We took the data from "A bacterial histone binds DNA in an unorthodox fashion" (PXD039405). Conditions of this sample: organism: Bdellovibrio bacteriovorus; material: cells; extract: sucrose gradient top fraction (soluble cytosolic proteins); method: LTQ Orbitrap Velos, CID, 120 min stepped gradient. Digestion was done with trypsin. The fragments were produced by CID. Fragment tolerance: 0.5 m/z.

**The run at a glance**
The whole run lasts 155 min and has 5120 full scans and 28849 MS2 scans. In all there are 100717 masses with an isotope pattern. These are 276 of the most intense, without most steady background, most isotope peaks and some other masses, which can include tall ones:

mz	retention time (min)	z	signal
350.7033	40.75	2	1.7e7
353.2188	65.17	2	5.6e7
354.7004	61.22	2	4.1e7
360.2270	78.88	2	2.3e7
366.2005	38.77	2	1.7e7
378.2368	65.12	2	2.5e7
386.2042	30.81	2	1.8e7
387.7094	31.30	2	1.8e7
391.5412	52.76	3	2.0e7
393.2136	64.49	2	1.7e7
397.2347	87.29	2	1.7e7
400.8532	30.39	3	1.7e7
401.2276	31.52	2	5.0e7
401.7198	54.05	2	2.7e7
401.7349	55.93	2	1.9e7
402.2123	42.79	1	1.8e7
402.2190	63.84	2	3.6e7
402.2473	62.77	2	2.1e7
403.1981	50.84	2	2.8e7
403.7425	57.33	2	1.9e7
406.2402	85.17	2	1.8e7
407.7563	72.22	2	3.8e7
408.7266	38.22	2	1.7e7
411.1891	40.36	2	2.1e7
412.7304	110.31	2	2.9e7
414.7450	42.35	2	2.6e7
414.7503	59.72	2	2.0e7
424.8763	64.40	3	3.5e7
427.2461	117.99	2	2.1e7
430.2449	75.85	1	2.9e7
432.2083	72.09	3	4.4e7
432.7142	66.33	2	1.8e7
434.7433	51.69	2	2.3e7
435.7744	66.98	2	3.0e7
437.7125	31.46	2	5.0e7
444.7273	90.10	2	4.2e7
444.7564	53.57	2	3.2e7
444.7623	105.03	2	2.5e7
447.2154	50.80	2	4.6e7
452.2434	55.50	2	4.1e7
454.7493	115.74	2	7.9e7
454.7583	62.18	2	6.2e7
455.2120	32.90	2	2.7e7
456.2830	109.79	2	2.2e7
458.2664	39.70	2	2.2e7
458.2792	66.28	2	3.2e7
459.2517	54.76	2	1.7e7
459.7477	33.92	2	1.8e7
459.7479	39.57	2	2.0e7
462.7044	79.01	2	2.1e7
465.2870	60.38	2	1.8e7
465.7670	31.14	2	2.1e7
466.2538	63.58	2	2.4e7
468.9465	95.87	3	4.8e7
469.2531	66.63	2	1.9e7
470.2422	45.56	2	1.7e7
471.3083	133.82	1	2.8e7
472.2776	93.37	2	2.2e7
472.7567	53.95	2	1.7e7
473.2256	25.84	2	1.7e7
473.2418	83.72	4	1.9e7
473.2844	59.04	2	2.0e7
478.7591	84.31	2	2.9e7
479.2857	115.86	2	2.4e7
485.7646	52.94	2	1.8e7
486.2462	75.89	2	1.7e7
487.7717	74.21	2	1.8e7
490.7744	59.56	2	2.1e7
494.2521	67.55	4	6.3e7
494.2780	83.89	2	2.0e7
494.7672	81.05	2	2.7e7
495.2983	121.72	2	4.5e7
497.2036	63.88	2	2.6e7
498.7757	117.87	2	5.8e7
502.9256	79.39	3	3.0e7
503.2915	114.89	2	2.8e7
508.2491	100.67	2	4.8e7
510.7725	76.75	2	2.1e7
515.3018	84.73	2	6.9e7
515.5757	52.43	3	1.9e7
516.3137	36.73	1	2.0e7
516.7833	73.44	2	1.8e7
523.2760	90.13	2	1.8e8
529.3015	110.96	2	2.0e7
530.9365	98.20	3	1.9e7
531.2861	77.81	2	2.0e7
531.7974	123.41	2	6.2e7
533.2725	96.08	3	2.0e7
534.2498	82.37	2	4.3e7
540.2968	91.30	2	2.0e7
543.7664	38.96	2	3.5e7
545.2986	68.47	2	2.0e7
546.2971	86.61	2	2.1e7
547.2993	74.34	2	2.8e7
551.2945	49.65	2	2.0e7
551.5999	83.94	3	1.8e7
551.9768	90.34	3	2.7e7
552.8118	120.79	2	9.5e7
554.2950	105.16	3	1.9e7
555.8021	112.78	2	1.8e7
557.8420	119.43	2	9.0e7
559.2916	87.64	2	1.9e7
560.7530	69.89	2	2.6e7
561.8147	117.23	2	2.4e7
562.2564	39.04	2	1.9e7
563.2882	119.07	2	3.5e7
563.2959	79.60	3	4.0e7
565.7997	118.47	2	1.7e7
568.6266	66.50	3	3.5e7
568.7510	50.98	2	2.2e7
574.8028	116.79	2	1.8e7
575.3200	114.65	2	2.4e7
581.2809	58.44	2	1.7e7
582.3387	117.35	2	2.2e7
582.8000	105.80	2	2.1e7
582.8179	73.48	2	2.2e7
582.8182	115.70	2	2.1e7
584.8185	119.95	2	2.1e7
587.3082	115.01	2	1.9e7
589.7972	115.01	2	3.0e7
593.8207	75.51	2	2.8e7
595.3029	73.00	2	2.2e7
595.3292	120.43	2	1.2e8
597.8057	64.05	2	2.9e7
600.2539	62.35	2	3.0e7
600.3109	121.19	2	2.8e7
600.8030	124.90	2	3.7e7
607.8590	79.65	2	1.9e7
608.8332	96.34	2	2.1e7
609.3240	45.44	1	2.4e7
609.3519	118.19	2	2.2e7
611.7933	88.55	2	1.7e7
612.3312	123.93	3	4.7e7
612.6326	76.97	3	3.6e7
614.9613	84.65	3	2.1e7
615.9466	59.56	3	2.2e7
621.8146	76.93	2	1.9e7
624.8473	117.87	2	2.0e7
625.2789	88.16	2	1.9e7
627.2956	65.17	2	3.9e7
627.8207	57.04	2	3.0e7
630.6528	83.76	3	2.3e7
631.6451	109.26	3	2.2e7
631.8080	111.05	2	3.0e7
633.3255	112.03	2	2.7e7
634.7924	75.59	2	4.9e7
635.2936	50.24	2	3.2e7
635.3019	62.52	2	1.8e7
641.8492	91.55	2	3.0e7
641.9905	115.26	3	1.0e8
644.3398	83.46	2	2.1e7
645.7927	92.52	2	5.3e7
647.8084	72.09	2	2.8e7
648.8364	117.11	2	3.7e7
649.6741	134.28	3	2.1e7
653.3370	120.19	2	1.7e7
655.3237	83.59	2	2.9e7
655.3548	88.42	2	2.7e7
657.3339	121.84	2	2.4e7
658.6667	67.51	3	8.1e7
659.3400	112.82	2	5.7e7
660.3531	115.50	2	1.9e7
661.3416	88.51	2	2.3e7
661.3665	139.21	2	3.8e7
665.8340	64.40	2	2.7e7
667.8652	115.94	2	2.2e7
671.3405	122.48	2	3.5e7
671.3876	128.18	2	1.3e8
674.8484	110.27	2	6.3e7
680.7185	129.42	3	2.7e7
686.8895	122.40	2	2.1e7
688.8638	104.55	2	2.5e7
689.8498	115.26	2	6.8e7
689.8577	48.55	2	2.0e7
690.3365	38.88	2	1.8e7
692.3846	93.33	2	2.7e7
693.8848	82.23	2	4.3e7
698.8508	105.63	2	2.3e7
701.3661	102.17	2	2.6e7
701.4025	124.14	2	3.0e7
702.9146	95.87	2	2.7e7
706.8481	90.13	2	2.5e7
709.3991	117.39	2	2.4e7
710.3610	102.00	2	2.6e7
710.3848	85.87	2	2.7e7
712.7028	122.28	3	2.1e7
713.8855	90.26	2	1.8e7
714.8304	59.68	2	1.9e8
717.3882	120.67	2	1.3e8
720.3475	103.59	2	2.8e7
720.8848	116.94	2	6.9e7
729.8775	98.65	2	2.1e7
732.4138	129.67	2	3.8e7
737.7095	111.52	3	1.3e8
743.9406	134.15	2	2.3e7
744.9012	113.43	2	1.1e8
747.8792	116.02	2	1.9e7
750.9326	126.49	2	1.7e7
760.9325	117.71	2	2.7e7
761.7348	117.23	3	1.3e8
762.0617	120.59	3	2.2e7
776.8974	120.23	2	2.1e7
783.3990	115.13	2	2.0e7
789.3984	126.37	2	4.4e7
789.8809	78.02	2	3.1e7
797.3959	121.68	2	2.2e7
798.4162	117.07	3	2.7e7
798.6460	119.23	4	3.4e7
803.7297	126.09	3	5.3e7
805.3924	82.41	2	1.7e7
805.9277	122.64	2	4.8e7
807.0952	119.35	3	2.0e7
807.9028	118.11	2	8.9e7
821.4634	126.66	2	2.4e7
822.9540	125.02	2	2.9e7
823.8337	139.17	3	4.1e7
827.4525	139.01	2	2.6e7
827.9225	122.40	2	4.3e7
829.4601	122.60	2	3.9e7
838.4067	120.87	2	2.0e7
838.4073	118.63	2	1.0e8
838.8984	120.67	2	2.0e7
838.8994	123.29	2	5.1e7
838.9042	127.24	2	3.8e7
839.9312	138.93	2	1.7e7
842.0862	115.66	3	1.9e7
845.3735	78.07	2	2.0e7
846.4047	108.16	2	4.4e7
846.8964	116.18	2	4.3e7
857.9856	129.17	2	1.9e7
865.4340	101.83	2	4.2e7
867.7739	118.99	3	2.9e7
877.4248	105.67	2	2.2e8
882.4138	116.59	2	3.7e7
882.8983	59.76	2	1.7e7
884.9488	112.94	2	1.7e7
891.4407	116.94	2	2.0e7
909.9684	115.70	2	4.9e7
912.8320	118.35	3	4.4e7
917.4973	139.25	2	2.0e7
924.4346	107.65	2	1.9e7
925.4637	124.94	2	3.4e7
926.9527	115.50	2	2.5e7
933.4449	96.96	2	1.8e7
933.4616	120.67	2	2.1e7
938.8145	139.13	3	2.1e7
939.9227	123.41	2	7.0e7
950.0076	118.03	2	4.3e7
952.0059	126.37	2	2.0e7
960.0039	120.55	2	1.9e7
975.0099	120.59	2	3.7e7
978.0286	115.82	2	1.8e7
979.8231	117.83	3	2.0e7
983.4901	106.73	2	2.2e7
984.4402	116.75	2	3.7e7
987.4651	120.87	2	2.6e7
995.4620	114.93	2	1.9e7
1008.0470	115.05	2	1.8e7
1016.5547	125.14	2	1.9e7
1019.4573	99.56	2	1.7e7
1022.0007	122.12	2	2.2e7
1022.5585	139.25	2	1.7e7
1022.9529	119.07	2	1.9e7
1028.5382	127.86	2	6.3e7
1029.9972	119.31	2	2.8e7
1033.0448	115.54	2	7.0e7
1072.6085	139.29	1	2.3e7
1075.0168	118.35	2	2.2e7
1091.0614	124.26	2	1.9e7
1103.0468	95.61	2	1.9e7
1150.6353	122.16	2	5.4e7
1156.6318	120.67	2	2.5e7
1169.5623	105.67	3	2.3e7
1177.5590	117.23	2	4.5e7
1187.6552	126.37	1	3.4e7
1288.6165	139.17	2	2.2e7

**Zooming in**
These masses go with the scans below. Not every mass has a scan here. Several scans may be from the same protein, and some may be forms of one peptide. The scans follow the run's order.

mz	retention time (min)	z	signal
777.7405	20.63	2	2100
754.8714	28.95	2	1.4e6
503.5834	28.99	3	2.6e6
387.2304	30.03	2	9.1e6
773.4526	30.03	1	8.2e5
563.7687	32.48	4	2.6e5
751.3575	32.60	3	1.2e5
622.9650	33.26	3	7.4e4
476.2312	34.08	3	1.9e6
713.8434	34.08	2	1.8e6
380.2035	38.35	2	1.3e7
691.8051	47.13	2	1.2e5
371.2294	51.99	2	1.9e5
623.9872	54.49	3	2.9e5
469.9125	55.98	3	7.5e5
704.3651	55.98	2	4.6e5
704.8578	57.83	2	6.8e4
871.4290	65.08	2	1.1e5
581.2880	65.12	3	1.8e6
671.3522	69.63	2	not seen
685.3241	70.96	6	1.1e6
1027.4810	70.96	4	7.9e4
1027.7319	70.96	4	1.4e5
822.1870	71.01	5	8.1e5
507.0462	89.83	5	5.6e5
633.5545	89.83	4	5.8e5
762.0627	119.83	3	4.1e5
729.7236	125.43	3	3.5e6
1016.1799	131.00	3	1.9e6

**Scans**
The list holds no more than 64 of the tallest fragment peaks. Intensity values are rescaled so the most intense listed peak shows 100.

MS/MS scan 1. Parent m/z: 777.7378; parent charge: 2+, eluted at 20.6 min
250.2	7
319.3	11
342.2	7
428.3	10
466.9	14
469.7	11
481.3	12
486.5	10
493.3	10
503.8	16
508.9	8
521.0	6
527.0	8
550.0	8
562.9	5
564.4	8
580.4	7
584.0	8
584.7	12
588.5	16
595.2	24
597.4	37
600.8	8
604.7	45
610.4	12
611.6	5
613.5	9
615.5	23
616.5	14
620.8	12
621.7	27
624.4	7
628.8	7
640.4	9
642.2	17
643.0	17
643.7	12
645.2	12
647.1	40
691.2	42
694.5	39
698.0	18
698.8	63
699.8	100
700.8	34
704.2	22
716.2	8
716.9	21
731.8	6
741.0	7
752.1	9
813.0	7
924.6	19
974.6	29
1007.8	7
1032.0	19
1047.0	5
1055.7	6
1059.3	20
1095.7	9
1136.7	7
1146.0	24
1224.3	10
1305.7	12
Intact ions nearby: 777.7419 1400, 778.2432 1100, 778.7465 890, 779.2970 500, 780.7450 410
Peak identities: no assignments
Assignment: none found

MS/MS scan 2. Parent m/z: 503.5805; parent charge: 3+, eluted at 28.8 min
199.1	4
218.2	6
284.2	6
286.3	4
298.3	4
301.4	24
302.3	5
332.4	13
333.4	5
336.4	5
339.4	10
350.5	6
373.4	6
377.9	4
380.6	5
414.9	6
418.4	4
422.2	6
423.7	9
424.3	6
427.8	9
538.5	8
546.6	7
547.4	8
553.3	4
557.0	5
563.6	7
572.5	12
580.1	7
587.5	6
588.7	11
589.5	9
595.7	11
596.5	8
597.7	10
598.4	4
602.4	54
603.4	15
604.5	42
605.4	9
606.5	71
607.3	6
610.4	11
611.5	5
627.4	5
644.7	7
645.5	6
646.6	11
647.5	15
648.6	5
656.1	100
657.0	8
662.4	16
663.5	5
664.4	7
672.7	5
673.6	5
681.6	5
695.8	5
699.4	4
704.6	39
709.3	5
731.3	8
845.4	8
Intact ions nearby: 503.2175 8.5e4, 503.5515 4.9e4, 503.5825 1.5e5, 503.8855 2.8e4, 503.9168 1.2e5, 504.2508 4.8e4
Peak identities:
* 218.2 = y2
* 602.4 = y6
* 731.3 = y7
* 845.4 = y8
* 423.7 = y8^2
* 606.5 = y11^2
* 656.1 = y12^2
* 704.6 = y13^2
* 199.1 = b2
* 298.3 = b3
* 664.4 = b6
* 646.6 = b12^2
* 603.4 = y6 isotope
Assignment: TPVTQHNEPSEAAK
Certainty: 0.99
Source protein: A rare lipoprotein A (rlpA, Q6MI39)

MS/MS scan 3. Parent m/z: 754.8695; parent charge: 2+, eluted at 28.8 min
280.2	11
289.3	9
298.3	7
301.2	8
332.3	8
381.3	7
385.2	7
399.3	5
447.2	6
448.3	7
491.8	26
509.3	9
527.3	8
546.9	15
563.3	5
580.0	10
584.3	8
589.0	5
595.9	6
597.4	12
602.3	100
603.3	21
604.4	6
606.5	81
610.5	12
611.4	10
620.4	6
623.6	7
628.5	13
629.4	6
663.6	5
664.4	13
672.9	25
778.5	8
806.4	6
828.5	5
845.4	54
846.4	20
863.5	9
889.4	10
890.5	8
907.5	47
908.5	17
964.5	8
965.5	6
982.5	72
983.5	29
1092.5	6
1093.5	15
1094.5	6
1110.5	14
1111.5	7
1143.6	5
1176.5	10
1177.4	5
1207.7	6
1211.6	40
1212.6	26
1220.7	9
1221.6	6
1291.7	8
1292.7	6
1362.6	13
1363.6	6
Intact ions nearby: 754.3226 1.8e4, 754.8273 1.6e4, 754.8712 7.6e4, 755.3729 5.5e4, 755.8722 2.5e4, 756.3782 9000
The same neutral mass as scan 2, at another charge and at about the same time. Recurring here: that scan's b3, b6, y6, y8 and y11^2.
Peak identities:
* 289.3 = y3
* 602.3 = y6
* 845.4 = y8
* 982.5 = y9
* 491.8 = y9^2
* 1110.5 = y10
* 1211.6 = y11
* 606.5 = y11^2
* 298.3 = b3
* 399.3 = b4
* 527.3 = b5
* 664.4 = b6
* 778.5 = b7
* 907.5 = b8
* 1220.7 = b11
* 1291.7 = b12
* 1362.6 = b13
* 584.3 = y6-H2O
* 828.5 = y8-NH3
* 964.5 = y9-H2O
* 1092.5 = y10-H2O
* 1093.5 = y10-NH3
* 597.4 = y11-H2O^2
* 280.2 = b3-H2O
* 381.3 = b4-H2O
* 509.3 = b5-H2O
* 889.4 = b8-H2O
* 603.3 = y6 isotope
* 846.4 = y8 isotope
* 908.5 = b8 isotope
* 983.5 = y9 isotope
* 1094.5 = y10-NH3 isotope
* 1111.5 = y10 isotope
* 1212.6 = y11 isotope
* 1221.6 = b11 isotope
* 1363.6 = b13 isotope
Assignment: TPVTQHNEPSEAAK
Certainty: 0.99
Source protein: A rare lipoprotein A (rlpA, Q6MI39)

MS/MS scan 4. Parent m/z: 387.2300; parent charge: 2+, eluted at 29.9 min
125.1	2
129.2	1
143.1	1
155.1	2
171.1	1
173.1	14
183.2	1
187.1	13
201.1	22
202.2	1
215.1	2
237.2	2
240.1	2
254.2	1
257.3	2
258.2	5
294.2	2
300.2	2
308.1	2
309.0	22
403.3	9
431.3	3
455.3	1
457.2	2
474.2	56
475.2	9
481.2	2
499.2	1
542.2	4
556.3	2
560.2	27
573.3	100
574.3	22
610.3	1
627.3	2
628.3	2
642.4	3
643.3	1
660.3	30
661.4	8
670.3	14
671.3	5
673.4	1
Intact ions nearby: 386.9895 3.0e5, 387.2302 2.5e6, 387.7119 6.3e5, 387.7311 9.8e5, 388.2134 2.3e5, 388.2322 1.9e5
Peak identities:
* 403.3 = y3
* 474.2 = y4
* 573.3 = y5
* 660.3 = y6
* 201.1 = b2
* 300.2 = b3
* 627.3 = b6
* 258.2 = y2-NH3
* 556.3 = y5-NH3
* 642.4 = y6-H2O
* 481.2 = b5-H2O
* 173.1 = a2
* 475.2 = y4 isotope
* 574.3 = y5 isotope
* 661.4 = y6 isotope
Assignment: LSVAQQK
Certainty: 0.99
Source protein: Small ribosomal subunit protein bS18 (rpsR, Q6MPB8)

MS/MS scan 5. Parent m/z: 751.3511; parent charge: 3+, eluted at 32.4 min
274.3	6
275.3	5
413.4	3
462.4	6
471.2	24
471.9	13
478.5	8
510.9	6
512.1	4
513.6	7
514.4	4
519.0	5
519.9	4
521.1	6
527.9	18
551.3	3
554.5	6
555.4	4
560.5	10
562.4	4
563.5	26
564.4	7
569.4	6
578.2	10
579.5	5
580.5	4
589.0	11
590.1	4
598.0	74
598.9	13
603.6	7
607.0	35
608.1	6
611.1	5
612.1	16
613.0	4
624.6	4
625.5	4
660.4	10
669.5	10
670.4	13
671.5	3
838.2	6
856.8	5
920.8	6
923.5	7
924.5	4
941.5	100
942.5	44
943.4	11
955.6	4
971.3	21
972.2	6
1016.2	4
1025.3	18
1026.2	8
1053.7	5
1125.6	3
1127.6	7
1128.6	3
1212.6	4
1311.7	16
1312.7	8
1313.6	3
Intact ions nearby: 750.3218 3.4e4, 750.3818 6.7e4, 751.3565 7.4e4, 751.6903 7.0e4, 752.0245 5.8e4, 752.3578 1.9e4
Peak identities:
* 578.2 = y6
* 941.5 = y9
* 471.2 = y9^2
* 1127.6 = y11
* 920.8 = y17^2
* 971.3 = y18^2
* 413.4 = b4
* 670.4 = b6
* 955.6 = b8
* 527.9 = b9^2
* 1125.6 = b10
* 563.5 = b10^2
* 1212.6 = b11
* 607.0 = b11^2
* 1311.7 = b12
* 838.2 = b15^2
* 612.1 = b17^3
* 1025.3 = b19^2
* 1053.7 = b20^2
* 560.5 = y6-H2O
* 923.5 = y9-H2O
* 598.0 = b11-H2O^2
* 671.5 = b6 isotope
* 942.5 = y9 isotope
* 1128.6 = y11 isotope
* 1312.7 = b12 isotope
Assignment: SSHTQEREVASVPEHGTSEGK
Certainty: 0.90
Source protein: A rare lipoprotein A (rlpA, Q6MI39)

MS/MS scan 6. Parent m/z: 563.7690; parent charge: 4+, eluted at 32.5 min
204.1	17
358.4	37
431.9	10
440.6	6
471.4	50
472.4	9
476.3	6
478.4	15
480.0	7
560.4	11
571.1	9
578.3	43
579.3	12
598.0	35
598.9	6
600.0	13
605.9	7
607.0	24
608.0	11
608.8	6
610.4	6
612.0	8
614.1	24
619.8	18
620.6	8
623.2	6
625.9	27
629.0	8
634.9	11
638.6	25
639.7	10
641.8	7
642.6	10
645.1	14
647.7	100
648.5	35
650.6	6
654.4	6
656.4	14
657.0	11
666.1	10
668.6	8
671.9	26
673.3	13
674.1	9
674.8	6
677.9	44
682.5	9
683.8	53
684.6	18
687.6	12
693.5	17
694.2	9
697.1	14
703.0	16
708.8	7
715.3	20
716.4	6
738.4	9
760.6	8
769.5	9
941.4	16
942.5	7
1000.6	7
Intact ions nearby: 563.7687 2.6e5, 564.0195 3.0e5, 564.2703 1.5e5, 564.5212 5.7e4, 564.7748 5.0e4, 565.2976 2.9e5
The same neutral mass as scan 5, in a different charge state and at about the same time. Shared peaks include that scan's b11^2, y6, y9 and y9^2.
Peak identities:
* 204.1 = y2
* 578.3 = y6
* 715.3 = y7
* 358.4 = y7^2
* 941.4 = y9
* 471.4 = y9^2
* 600.0 = y12^2
* 476.3 = y14^3
* 693.5 = y19^3
* 478.4 = b8^2
* 607.0 = b11^2
* 656.4 = b12^2
* 769.5 = b14^2
* 683.8 = b19^3
* 703.0 = b20^3
* 598.0 = b11-H2O^2
* 760.6 = b14-H2O^2
* 647.7 = y18^3 or b12-H2O^2
* 579.3 = y6 isotope
* 716.4 = y7 isotope
* 942.5 = y9 isotope
Assignment: SSHTQEREVASVPEHGTSEGK
Certainty: 0.99
Source protein: A rare lipoprotein A (rlpA, Q6MI39)

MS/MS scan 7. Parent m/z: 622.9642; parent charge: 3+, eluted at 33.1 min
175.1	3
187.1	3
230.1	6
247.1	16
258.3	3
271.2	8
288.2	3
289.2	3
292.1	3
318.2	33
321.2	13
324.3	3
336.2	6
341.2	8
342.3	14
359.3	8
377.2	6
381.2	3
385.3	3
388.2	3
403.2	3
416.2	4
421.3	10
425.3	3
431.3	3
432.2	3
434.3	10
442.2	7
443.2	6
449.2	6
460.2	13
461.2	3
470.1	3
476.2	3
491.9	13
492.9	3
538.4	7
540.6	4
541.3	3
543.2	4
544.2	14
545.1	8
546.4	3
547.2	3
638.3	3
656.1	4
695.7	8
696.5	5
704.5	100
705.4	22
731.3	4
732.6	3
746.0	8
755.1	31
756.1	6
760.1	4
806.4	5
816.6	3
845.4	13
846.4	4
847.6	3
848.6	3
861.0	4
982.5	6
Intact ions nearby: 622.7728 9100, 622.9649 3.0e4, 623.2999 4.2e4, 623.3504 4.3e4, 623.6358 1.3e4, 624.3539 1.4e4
Compared with scan 3, the neutral mass is about 358.15 Da heavier. Shared peaks include scan 3's y8, y9 and y9^2.
Peak identities:
* 731.3 = y7
* 845.4 = y8
* 982.5 = y9
* 491.9 = y9^2
* 704.5 = y13^2
* 755.1 = y14^2
* 359.3 = b3
* 460.2 = b4
* 861.0 = b16^2
* 271.2 = y3-H2O
* 746.0 = y14-H2O^2
* 341.2 = b3-H2O
* 342.3 = b3-NH3
* 442.2 = b4-H2O
* 434.3 = b8-H2O^2
* 695.7 = y13-H2O^2 or y13-NH3^2
* 461.2 = b4 isotope
* 846.4 = y8 isotope
Assignment: GDK(+58.01)TPVTQHNEPSEAAK
Certainty: 0.70
Other possibilities: something unlisted, 0.30
Source protein: A rare lipoprotein A (rlpA, Q6MI39), if the peptide is right

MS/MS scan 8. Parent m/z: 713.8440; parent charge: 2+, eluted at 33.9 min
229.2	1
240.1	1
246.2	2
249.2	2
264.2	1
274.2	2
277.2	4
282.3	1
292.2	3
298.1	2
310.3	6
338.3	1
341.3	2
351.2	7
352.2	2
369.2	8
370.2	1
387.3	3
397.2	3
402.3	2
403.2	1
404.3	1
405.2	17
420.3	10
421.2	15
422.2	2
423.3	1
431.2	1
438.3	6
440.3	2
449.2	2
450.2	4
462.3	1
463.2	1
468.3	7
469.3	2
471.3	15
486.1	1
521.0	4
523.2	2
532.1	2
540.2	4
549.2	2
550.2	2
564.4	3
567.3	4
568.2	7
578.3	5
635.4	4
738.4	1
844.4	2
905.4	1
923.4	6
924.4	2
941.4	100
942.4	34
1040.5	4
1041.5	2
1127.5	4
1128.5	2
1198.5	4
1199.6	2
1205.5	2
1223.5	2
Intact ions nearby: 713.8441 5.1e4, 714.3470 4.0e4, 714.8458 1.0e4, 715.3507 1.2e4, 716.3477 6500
Compared with scan 5, this peptide measures about 825.36 Da lighter. Shared peaks include scan 5's y6, y9, y9^2 and y11. Shifted by that mass: that scan's b11 to 387.3 (b4 here).
Peak identities:
* 420.3 = y4
* 578.3 = y6
* 941.4 = y9
* 471.3 = y9^2
* 1040.5 = y10
* 521.0 = y10^2
* 1127.5 = y11
* 564.4 = y11^2
* 1198.5 = y12
* 387.3 = b4
* 923.4 = y9-H2O
* 369.2 = b4-H2O
* 468.3 = b5-H2O
* 370.2 = b4-H2O isotope
* 469.3 = b5-H2O isotope
* 942.4 = y9 isotope
* 1041.5 = y10 isotope
* 1128.5 = y11 isotope
* 1199.6 = y12 isotope
Assignment: EVASVPEHGTSEGK
Certainty: 0.99
Source protein: A rare lipoprotein A (rlpA, Q6MI39)

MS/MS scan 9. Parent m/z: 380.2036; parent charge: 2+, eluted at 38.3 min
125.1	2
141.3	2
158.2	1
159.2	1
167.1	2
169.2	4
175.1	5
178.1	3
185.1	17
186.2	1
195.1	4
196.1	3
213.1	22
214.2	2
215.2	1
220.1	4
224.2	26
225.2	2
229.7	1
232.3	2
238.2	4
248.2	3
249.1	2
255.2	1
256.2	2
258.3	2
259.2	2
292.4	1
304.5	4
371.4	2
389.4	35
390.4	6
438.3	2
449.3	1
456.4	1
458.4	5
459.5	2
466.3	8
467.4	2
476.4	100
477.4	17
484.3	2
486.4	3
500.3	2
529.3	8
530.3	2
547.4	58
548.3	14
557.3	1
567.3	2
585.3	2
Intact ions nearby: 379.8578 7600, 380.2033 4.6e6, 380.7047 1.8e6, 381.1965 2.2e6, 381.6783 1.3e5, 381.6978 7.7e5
Peak identities:
* 175.1 = y1
* 389.4 = y3
* 476.4 = y4
* 547.4 = y5
* 213.1 = b2
* 484.3 = b5
* 258.3 = y2-H2O
* 458.4 = y4-H2O
* 529.3 = y5-H2O
* 195.1 = b2-H2O
* 466.3 = b5-H2O
* 185.1 = a2
* 390.4 = y3 isotope
* 459.5 = y4-H2O isotope
* 467.4 = b5-H2O isotope
* 477.4 = y4 isotope
* 548.3 = y5 isotope
Assignment: DPASLTR
Certainty: 0.60
Other possibilities: DPASITR, 0.25; something unlisted, 0.15
Mass alone cannot separate the I and L versions.
Source protein: Small ribosomal subunit protein bS18 (rpsR, Q6MPB8)

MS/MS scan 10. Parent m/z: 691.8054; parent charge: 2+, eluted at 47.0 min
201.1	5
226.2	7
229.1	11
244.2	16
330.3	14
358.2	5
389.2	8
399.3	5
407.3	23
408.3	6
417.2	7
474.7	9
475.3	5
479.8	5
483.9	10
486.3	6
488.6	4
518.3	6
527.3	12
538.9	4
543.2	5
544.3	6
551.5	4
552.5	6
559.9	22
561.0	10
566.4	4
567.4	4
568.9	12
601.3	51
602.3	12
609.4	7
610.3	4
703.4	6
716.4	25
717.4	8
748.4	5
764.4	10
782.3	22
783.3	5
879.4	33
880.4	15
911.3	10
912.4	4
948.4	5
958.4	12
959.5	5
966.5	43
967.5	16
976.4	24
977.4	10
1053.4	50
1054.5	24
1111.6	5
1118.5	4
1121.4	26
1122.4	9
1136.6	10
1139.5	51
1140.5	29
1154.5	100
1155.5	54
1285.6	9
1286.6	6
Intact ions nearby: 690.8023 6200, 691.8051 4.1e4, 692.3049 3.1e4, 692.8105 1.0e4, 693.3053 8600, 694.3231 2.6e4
Peak identities: no assignments
Assignment: no confident match

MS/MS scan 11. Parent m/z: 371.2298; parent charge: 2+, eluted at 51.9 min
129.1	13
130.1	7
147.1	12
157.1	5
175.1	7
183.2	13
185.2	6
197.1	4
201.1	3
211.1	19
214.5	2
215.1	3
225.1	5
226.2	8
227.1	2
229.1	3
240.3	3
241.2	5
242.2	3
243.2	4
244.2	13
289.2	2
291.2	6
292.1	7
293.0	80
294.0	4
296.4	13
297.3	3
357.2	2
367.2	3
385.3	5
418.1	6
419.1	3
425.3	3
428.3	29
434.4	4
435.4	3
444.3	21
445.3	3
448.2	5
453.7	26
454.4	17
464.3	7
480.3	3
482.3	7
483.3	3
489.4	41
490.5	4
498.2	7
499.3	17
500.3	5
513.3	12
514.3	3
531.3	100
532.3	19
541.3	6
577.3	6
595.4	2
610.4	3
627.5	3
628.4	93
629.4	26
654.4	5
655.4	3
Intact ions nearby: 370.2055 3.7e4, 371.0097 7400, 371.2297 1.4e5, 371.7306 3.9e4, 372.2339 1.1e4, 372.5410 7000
Peak identities:
* 147.1 = y1
* 244.2 = y2
* 357.2 = y3
* 444.3 = y4
* 531.3 = y5
* 628.4 = y6
* 211.1 = b2
* 385.3 = b4
* 498.2 = b5
* 595.4 = b6
* 129.1 = y1-H2O
* 226.2 = y2-H2O
* 513.3 = y5-H2O
* 610.4 = y6-H2O
* 367.2 = b4-H2O
* 480.3 = b5-H2O
* 577.3 = b6-H2O
* 183.2 = a2
* 445.3 = y4 isotope
* 532.3 = y5 isotope
* 629.4 = y6 isotope
Assignment: LPSSLPK
Certainty: 0.99
Source protein: A rare lipoprotein A (rlpA, Q6MI39)

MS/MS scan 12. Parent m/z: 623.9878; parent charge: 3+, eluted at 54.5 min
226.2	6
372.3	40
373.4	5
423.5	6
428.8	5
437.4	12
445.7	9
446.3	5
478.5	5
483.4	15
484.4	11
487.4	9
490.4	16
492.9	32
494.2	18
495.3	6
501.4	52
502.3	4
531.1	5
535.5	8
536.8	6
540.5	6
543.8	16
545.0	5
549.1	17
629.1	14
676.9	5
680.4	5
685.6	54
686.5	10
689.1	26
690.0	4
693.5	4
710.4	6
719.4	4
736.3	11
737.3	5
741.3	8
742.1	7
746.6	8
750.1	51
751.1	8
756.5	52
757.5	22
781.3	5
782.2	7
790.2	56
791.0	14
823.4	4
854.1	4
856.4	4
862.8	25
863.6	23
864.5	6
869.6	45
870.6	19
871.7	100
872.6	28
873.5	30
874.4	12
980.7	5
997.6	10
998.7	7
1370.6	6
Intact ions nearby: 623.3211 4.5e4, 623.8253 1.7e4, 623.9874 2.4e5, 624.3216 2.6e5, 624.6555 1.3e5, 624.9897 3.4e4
Peak identities:
* 372.3 = y3
* 501.4 = y4
* 756.5 = y7
* 869.6 = y8
* 997.6 = y9
* 689.1 = y12^2
* 746.6 = y13^2
* 790.2 = y14^2
* 871.7 = y15^2
* 494.2 = b4
* 736.3 = b6
* 873.5 = b7
* 437.4 = b7^2
* 629.1 = b11^2
* 750.1 = b13^2
* 483.4 = y4-H2O
* 980.7 = y9-NH3
* 490.4 = y9-H2O^2
* 719.4 = b6-NH3
* 856.4 = b7-NH3
* 685.6 = b12^2 or y6
* 862.8 = b15^2 or y15-H2O^2
* 373.4 = y3 isotope
* 495.3 = b4 isotope
* 502.3 = y4 isotope
* 737.3 = b6 isotope
* 757.5 = y7 isotope
* 870.6 = y8 isotope
* 874.4 = b7 isotope
* 998.7 = y9 isotope
Assignment: KYSDNQHQLAALEPQK
Certainty: 0.99
Source protein: A rare lipoprotein A (rlpA, Q6MI39)

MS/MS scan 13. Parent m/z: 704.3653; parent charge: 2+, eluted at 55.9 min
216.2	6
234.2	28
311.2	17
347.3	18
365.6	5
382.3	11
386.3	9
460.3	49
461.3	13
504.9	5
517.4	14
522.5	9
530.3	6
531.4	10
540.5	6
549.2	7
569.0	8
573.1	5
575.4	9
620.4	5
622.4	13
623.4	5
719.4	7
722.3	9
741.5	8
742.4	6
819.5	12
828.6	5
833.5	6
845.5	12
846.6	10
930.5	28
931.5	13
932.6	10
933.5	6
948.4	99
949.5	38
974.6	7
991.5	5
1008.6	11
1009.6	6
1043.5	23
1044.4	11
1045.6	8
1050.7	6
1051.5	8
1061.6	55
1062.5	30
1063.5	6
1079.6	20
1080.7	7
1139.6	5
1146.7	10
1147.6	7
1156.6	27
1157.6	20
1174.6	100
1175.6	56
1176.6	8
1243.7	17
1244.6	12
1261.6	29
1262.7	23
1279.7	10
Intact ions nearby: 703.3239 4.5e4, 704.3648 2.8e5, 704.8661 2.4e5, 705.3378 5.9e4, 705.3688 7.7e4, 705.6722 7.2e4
Peak identities:
* 234.2 = y2
* 347.3 = y3
* 460.3 = y4
* 575.4 = y5
* 845.5 = y7
* 1008.6 = y8
* 504.9 = y8^2
* 1079.6 = y9
* 540.5 = y9^2
* 719.4 = b6
* 833.5 = b7
* 948.4 = b8
* 1061.6 = b9
* 1174.6 = b10
* 1261.6 = b11
* 216.2 = y2-H2O
* 828.6 = y7-NH3
* 991.5 = y8-NH3
* 311.2 = b3-H2O
* 382.3 = b4-H2O
* 930.5 = b8-H2O
* 1043.5 = b9-H2O
* 1156.6 = b10-H2O
* 1243.7 = b11-H2O
* 1146.7 = a10
* 531.4 = b9^2 or y9-H2O^2
* 461.3 = y4 isotope
* 931.5 = b8-H2O isotope
* 949.5 = b8 isotope
* 1009.6 = y8 isotope
* 1044.4 = b9-H2O isotope
* 1062.5 = b9 isotope
* 1080.7 = y9 isotope
* 1175.6 = b10 isotope
* 1262.7 = b11 isotope
Assignment: EAQAYRNDLLSK
Certainty: 0.99
Source protein: A rare lipoprotein A (rlpA, Q6MI39)

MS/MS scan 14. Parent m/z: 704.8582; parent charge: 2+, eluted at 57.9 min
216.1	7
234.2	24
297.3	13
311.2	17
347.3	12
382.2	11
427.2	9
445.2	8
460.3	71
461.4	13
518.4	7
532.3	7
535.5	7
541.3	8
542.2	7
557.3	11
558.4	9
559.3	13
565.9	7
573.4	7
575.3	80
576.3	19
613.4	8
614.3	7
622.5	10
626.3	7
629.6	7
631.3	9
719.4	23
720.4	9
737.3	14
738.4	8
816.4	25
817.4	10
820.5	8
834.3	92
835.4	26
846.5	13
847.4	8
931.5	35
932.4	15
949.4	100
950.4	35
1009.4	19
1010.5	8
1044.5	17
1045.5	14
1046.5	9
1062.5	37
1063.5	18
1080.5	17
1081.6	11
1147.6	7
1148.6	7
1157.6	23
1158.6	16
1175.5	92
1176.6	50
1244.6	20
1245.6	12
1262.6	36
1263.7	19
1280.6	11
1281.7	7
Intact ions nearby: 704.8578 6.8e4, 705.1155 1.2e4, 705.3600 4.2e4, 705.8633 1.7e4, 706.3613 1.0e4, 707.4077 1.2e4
Compared with scan 13, the neutral mass is about 0.99 Da heavier. Recurring here: that scan's b6, y2, y3, y4 and y5.
Peak identities:
* 234.2 = y2
* 347.3 = y3
* 460.3 = y4
* 575.3 = y5
* 846.5 = y7
* 1009.4 = y8
* 1080.5 = y9
* 719.4 = b6
* 834.3 = b7
* 949.4 = b8
* 1062.5 = b9
* 1175.5 = b10
* 1262.6 = b11
* 216.1 = y2-H2O
* 557.3 = y5-H2O
* 311.2 = b3-H2O
* 382.2 = b4-H2O
* 816.4 = b7-H2O
* 931.5 = b8-H2O
* 1044.5 = b9-H2O
* 1157.6 = b10-H2O
* 1244.6 = b11-H2O
* 1147.6 = a10
* 461.4 = y4 isotope
* 576.3 = y5 isotope
* 720.4 = b6 isotope
* 835.4 = b7 isotope
* 847.4 = y7 isotope
* 950.4 = b8 isotope
* 1010.5 = y8 isotope
* 1045.5 = b9-H2O isotope
* 1081.6 = y9 isotope
* 1176.6 = b10 isotope
* 1263.7 = b11 isotope
Assignment: EAQAYRN(+0.98)DLLSK
Certainty: 0.99
Source protein: A rare lipoprotein A (rlpA, Q6MI39)

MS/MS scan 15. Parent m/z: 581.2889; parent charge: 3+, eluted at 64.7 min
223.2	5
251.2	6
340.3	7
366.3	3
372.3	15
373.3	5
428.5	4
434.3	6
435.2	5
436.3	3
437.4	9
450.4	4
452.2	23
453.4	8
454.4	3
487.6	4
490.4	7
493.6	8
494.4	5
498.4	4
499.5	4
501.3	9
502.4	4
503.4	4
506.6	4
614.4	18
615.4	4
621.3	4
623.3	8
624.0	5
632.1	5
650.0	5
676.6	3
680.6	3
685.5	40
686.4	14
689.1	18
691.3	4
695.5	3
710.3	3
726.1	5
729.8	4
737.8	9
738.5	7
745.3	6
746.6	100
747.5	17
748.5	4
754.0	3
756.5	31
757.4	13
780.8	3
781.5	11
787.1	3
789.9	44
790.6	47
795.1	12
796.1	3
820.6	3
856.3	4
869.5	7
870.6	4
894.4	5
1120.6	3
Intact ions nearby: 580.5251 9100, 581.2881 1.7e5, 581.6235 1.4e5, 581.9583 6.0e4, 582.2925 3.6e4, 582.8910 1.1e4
Relative to scan 12, this peptide measures about 128.10 Da lighter. The peaks in common include that scan's y3, y4, y7, y8, y12^2, y13^2 and y14^2. Shifted by that mass: that scan's b4 to 366.3 (b3 here), b7 to 745.3 (b6 here).
Peak identities:
* 372.3 = y3
* 501.3 = y4
* 614.4 = y5
* 685.5 = y6
* 756.5 = y7
* 869.5 = y8
* 499.5 = y9^2
* 632.1 = y11^2
* 689.1 = y12^2
* 746.6 = y13^2
* 789.9 = y14^2
* 366.3 = b3
* 745.3 = b6
* 437.4 = b7^2
* 493.6 = b8^2
* 621.3 = b11^2
* 856.3 = b7-NH3
* 223.2 = a2
* 452.2 = a4
* 502.4 = y4 isotope
* 615.4 = y5 isotope
* 686.4 = y6 isotope
* 757.4 = y7 isotope
* 870.6 = y8 isotope
Assignment: YSDNQHQLAALEPQK
Certainty: 0.99
Source protein: A rare lipoprotein A (rlpA, Q6MI39)

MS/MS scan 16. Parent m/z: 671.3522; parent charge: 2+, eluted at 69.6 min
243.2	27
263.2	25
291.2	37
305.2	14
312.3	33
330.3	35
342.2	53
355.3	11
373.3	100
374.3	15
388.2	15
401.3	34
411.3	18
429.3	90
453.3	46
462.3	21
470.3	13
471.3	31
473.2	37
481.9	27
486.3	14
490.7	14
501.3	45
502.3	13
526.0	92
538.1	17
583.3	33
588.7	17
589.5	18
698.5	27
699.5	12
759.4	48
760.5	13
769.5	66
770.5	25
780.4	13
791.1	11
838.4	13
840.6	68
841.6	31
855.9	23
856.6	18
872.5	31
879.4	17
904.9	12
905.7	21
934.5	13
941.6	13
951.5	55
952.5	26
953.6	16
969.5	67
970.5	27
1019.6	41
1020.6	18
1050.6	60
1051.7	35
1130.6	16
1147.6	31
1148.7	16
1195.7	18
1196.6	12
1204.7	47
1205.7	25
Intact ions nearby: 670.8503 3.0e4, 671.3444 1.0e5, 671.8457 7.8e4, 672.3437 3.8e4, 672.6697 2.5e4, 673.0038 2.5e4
Peak identities:
* 373.3 = y3
* 486.3 = y4
* 759.4 = y7
* 872.5 = y8
* 1019.6 = y9
* 1147.6 = y10
* 1204.7 = y11
* 470.3 = b4
* 583.3 = b5
* 769.5 = b7
* 969.5 = b9
* 1195.7 = b11
* 355.3 = y3-H2O
* 1130.6 = y10-NH3
* 305.2 = b3-H2O
* 453.3 = b4-NH3
* 838.4 = b8-H2O
* 951.5 = b9-H2O
* 941.6 = a9
* 374.3 = y3 isotope
* 760.5 = y7 isotope
* 770.5 = b7 isotope
* 970.5 = b9 isotope
* 1020.6 = y9 isotope
* 1148.7 = y10 isotope
* 1196.6 = b11 isotope
* 1205.7 = y11 isotope
Assignment: HGQFLGESLPEK
Certainty: 0.90
Source protein: Glutathione S-transferase family protein (Bd2066, Q6MLE5)

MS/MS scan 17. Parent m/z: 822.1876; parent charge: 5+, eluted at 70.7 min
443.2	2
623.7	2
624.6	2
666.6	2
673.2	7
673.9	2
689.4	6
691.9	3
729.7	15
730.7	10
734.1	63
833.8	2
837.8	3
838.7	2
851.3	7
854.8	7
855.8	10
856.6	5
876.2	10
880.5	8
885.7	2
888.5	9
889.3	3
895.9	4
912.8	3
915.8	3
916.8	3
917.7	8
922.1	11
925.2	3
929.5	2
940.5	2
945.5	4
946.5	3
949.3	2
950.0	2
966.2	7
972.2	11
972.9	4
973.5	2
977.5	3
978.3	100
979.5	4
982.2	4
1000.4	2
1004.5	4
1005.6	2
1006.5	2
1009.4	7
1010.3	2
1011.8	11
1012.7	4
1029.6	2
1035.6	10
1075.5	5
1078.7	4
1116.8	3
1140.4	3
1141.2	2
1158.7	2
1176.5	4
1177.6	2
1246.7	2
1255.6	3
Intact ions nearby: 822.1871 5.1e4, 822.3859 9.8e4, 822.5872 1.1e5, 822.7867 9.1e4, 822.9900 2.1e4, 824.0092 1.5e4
Peak identities:
* 888.5 = y26^3
* 922.1 = y27^3
* 1011.8 = y30^3
* 1035.6 = y31^3
* 443.2 = b4
* 689.4 = b6
* 1075.5 = b10
* 1176.5 = b11
* 1255.6 = b12-H2O
* 972.2 = y29-H2O^3 or y29-NH3^3
* 1177.6 = b11 isotope
Assignment: LAEEFVADEATPATTENEATPAHGEHAAPAGHHGEIAETK
Certainty: 0.90
Source protein: A rare lipoprotein A (rlpA, Q6MI39)

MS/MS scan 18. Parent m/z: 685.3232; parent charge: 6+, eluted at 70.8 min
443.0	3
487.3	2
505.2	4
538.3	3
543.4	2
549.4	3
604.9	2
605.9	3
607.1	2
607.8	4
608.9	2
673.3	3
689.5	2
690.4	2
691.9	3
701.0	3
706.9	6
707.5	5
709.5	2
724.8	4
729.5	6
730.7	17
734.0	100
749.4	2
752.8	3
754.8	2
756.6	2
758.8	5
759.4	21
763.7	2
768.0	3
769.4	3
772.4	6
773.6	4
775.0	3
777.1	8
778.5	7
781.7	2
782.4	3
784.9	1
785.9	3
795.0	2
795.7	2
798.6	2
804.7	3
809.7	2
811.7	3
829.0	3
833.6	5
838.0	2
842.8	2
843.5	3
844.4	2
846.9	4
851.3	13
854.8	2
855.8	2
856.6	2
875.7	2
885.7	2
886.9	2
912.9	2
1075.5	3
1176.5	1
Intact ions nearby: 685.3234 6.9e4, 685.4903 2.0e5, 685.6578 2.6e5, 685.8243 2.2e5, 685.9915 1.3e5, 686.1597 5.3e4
Peak identities:
* 690.4 = y6
* 730.7 = y22^3
* 1075.5 = b10
Assignment: LAEEFVADEATPATTENEATPAHGEHAAPAGHHGEIAETK
Certainty: 0.90
Source protein: A rare lipoprotein A (rlpA, Q6MI39)

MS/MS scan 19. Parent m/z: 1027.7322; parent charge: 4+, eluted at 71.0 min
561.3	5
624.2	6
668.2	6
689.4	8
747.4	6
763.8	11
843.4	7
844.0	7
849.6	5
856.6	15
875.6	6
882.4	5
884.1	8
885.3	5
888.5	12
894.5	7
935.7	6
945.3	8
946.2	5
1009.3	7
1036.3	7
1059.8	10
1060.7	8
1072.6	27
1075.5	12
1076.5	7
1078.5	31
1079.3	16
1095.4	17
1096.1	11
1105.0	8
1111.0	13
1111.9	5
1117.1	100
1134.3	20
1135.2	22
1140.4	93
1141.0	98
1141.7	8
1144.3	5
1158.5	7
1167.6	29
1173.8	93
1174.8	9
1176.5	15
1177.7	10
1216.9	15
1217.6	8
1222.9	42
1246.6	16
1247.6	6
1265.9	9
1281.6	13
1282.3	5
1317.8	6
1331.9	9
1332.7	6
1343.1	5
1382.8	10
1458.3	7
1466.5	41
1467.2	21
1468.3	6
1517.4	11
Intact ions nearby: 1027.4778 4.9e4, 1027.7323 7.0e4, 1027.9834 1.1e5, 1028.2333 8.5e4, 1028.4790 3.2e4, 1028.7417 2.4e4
Peak identities:
* 561.3 = y5
* 747.4 = y7
* 1078.5 = y10
* 1246.6 = y12
* 1317.8 = y13
* 856.6 = y17^2
* 1009.3 = y20^2
* 1059.8 = y21^2
* 1095.4 = y22^2
* 1216.9 = y24^2
* 1466.5 = y29^2
* 1140.4 = y34^3
* 689.4 = b6
* 1075.5 = b10
* 1176.5 = b11
* 1158.5 = b11-H2O
* 1331.9 = y26^2 or y39^3
* 1076.5 = b10 isotope
* 1177.7 = b11 isotope
* 1247.6 = y12 isotope
Assignment: LAEEFVADEATPATTENEATPAHGEHAAPAGHHGEIAETK as its M+1 isotope
Certainty: 0.40
Other possibilities: LAEEFVADEATPATTEN(+0.98)EATPAHGEHAAPAGHHGEIAETK, 0.35; something unlisted, 0.25
A deamidated peptide is hard to tell from a heavier isotope of the unmodified one.
Source protein: A rare lipoprotein A (rlpA, Q6MI39), if the peptide is right

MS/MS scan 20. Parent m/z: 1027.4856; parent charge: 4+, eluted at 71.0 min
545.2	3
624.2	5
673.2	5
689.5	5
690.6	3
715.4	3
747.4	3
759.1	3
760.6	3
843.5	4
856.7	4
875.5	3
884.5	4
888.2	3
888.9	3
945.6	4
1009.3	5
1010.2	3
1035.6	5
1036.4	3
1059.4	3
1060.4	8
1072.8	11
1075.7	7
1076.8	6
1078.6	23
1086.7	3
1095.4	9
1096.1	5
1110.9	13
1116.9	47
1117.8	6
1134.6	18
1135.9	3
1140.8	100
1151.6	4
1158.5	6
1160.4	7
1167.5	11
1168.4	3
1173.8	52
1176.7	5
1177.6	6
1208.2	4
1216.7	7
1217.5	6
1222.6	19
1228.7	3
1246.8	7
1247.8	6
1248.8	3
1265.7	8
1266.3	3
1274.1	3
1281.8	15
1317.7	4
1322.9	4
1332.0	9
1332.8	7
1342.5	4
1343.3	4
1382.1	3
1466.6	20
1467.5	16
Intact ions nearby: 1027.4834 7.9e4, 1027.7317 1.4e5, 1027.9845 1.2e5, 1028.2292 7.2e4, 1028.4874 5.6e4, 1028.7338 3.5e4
Same neutral mass as scan 17, in a different charge state and at about the same time. Shared peaks include scan 17's b6, b10 and b11.
Peak identities:
* 747.4 = y7
* 884.5 = y8
* 1078.6 = y10
* 1246.8 = y12
* 1317.7 = y13
* 1009.3 = y20^2
* 1095.4 = y22^2
* 1332.0 = y26^2
* 1466.6 = y29^2
* 1116.9 = y33^3
* 1222.6 = y36^3
* 1265.7 = y37^3
* 689.5 = b6
* 760.6 = b7
* 875.5 = b8
* 1075.7 = b10
* 1176.7 = b11
* 1228.7 = y12-H2O
* 1167.5 = y35-H2O^3
* 1247.8 = y12 isotope
Assignment: LAEEFVADEATPATTENEATPAHGEHAAPAGHHGEIAETK
Certainty: 0.99
Source protein: A rare lipoprotein A (rlpA, Q6MI39)

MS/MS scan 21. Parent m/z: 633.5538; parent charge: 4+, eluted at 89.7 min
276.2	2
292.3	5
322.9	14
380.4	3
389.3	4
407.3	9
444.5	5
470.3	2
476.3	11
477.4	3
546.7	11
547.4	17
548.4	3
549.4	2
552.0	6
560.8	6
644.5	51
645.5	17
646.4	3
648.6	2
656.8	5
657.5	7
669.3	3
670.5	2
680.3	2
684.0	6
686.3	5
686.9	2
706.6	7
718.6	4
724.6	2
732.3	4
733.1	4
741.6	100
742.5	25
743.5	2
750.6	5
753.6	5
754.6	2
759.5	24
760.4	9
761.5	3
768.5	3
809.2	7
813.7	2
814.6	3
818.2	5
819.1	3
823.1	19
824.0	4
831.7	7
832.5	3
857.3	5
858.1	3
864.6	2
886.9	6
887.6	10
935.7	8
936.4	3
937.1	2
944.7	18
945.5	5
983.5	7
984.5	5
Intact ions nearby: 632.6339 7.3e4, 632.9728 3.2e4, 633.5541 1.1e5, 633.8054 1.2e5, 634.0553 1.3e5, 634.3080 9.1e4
Peak identities:
* 276.2 = y2
* 389.3 = y3
* 476.3 = y4
* 547.4 = y5
* 644.5 = y6
* 322.9 = y6^2
* 759.5 = y7
* 887.6 = y8
* 983.5 = b8
* 407.3 = b10^3
* 741.6 = b12^2
* 823.1 = b13^2
* 944.7 = b15^2
* 292.3 = a2
* 477.4 = y4 isotope
* 548.4 = y5 isotope
* 645.5 = y6 isotope
* 760.4 = y7 isotope
* 984.5 = b8 isotope
Assignment: YRQEFSGDHVFDYKDPASLTR
Certainty: 0.99
Source protein: Small ribosomal subunit protein bS18 (rpsR, Q6MPB8)

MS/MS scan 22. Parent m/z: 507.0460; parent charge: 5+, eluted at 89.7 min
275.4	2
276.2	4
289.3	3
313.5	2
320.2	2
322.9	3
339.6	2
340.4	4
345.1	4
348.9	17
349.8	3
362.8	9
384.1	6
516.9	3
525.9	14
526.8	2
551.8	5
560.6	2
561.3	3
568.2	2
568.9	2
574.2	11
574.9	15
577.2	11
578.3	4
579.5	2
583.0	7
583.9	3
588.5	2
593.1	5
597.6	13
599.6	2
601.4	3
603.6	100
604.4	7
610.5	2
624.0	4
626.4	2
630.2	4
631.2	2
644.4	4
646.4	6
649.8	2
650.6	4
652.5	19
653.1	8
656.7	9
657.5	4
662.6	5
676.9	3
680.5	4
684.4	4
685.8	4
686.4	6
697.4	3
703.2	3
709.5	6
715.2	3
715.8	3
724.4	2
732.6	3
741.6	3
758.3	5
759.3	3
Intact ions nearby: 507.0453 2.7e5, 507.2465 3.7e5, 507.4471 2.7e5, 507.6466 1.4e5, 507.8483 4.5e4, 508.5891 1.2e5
Peak identities:
* 276.2 = y2
* 644.4 = y6
* 525.9 = y9^2
* 603.6 = y16^3
* 652.5 = y17^3
* 320.2 = b2
* 577.2 = b4
* 724.4 = b5
* 362.8 = b5^2
* 574.2 = y10-H2O^2 or y15^3
* 578.3 = b4 isotope
Assignment: YRQEFSGDHVFDYKDPASLTR
Certainty: 0.99
Source protein: Small ribosomal subunit protein bS18 (rpsR, Q6MPB8)

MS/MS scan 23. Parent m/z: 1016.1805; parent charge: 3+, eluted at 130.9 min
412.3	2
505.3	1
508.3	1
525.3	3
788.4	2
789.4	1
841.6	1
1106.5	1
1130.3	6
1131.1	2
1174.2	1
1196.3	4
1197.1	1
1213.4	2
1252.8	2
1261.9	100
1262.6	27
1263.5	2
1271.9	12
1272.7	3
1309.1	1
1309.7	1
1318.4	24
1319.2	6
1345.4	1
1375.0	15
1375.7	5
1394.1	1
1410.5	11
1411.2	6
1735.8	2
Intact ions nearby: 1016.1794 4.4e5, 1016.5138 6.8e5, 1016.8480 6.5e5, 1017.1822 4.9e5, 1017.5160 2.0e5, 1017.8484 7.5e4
Peak identities:
* 505.3 = y4
* 788.4 = y7
* 1261.9 = y23^2
* 1318.4 = y24^2
* 1375.0 = y25^2
* 1410.5 = y26^2
* 412.3 = b4
* 525.3 = b5
* 1130.3 = b21^2
* 1271.9 = b24^2
* 1252.8 = y23-H2O^2
* 1262.6 = b24-H2O^2
* 789.4 = y7 isotope
Assignment: NLALLPSGSDSYDTFHRAEAISPVPFEI
Certainty: 0.90
Source protein: Small ribosomal subunit protein bS18 (rpsR, Q6MPB8)

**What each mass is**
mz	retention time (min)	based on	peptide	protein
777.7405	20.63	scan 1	unassigned	-
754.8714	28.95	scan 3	TPVTQHNEPSEAAK	rlpA
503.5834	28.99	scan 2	TPVTQHNEPSEAAK	rlpA
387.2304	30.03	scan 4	LSVAQQK	rpsR
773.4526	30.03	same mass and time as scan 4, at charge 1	LSVAQQK	rpsR
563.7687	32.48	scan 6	SSHTQEREVASVPEHGTSEGK	rlpA
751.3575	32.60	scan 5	SSHTQEREVASVPEHGTSEGK	rlpA
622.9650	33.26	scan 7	GDK(+58.01)TPVTQHNEPSEAAK (uncertain)	rlpA, if the peptide is right
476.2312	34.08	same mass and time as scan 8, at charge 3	EVASVPEHGTSEGK	rlpA
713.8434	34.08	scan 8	EVASVPEHGTSEGK	rlpA
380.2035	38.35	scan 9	DPASLTR (I or L uncertain)	rpsR
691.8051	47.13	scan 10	unassigned	-
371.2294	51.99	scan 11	LPSSLPK	rlpA
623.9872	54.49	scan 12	KYSDNQHQLAALEPQK	rlpA
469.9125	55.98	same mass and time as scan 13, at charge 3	EAQAYRNDLLSK	rlpA
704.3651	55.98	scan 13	EAQAYRNDLLSK	rlpA
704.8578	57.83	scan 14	EAQAYRN(+0.98)DLLSK	rlpA
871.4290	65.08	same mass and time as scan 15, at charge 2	YSDNQHQLAALEPQK	rlpA
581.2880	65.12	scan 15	YSDNQHQLAALEPQK	rlpA
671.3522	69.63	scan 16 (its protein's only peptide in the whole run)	HGQFLGESLPEK	Glutathione S-transferase family protein (Q6MLE5) (rests on one peptide)
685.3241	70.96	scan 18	LAEEFVADEATPATTENEATPAHGEHAAPAGHHGEIAETK	rlpA
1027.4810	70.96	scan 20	LAEEFVADEATPATTENEATPAHGEHAAPAGHHGEIAETK	rlpA
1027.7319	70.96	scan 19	LAEEFVADEATPATTENEATPAHGEHAAPAGHHGEIAETK as its M+1 isotope (only a guess)	rlpA, if the peptide is right
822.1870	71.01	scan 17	LAEEFVADEATPATTENEATPAHGEHAAPAGHHGEIAETK	rlpA
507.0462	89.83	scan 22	YRQEFSGDHVFDYKDPASLTR	rpsR
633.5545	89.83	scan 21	YRQEFSGDHVFDYKDPASLTR	rpsR
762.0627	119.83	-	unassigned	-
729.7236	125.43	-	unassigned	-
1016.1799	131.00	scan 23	NLALLPSGSDSYDTFHRAEAISPVPFEI	rpsR

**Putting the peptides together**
- Scans 2, 3, 5, 6, 8, 11, 12, 13, 14, 15, 17, 18 and 20: 8 peptides of A rare lipoprotein A (rlpA, Q6MI39). These scans cover residues 36-72, 84-123, 144-157, 182-188 and 250-261 of its 274 residues. Scans 7 and 19 may belong here too.
- Scans 4, 9, 21, 22 and 23: 4 peptides of Small ribosomal subunit protein bS18 (rpsR, Q6MPB8). These scans cover residues 9-29, 45-51 and 62-89 of its 89 residues.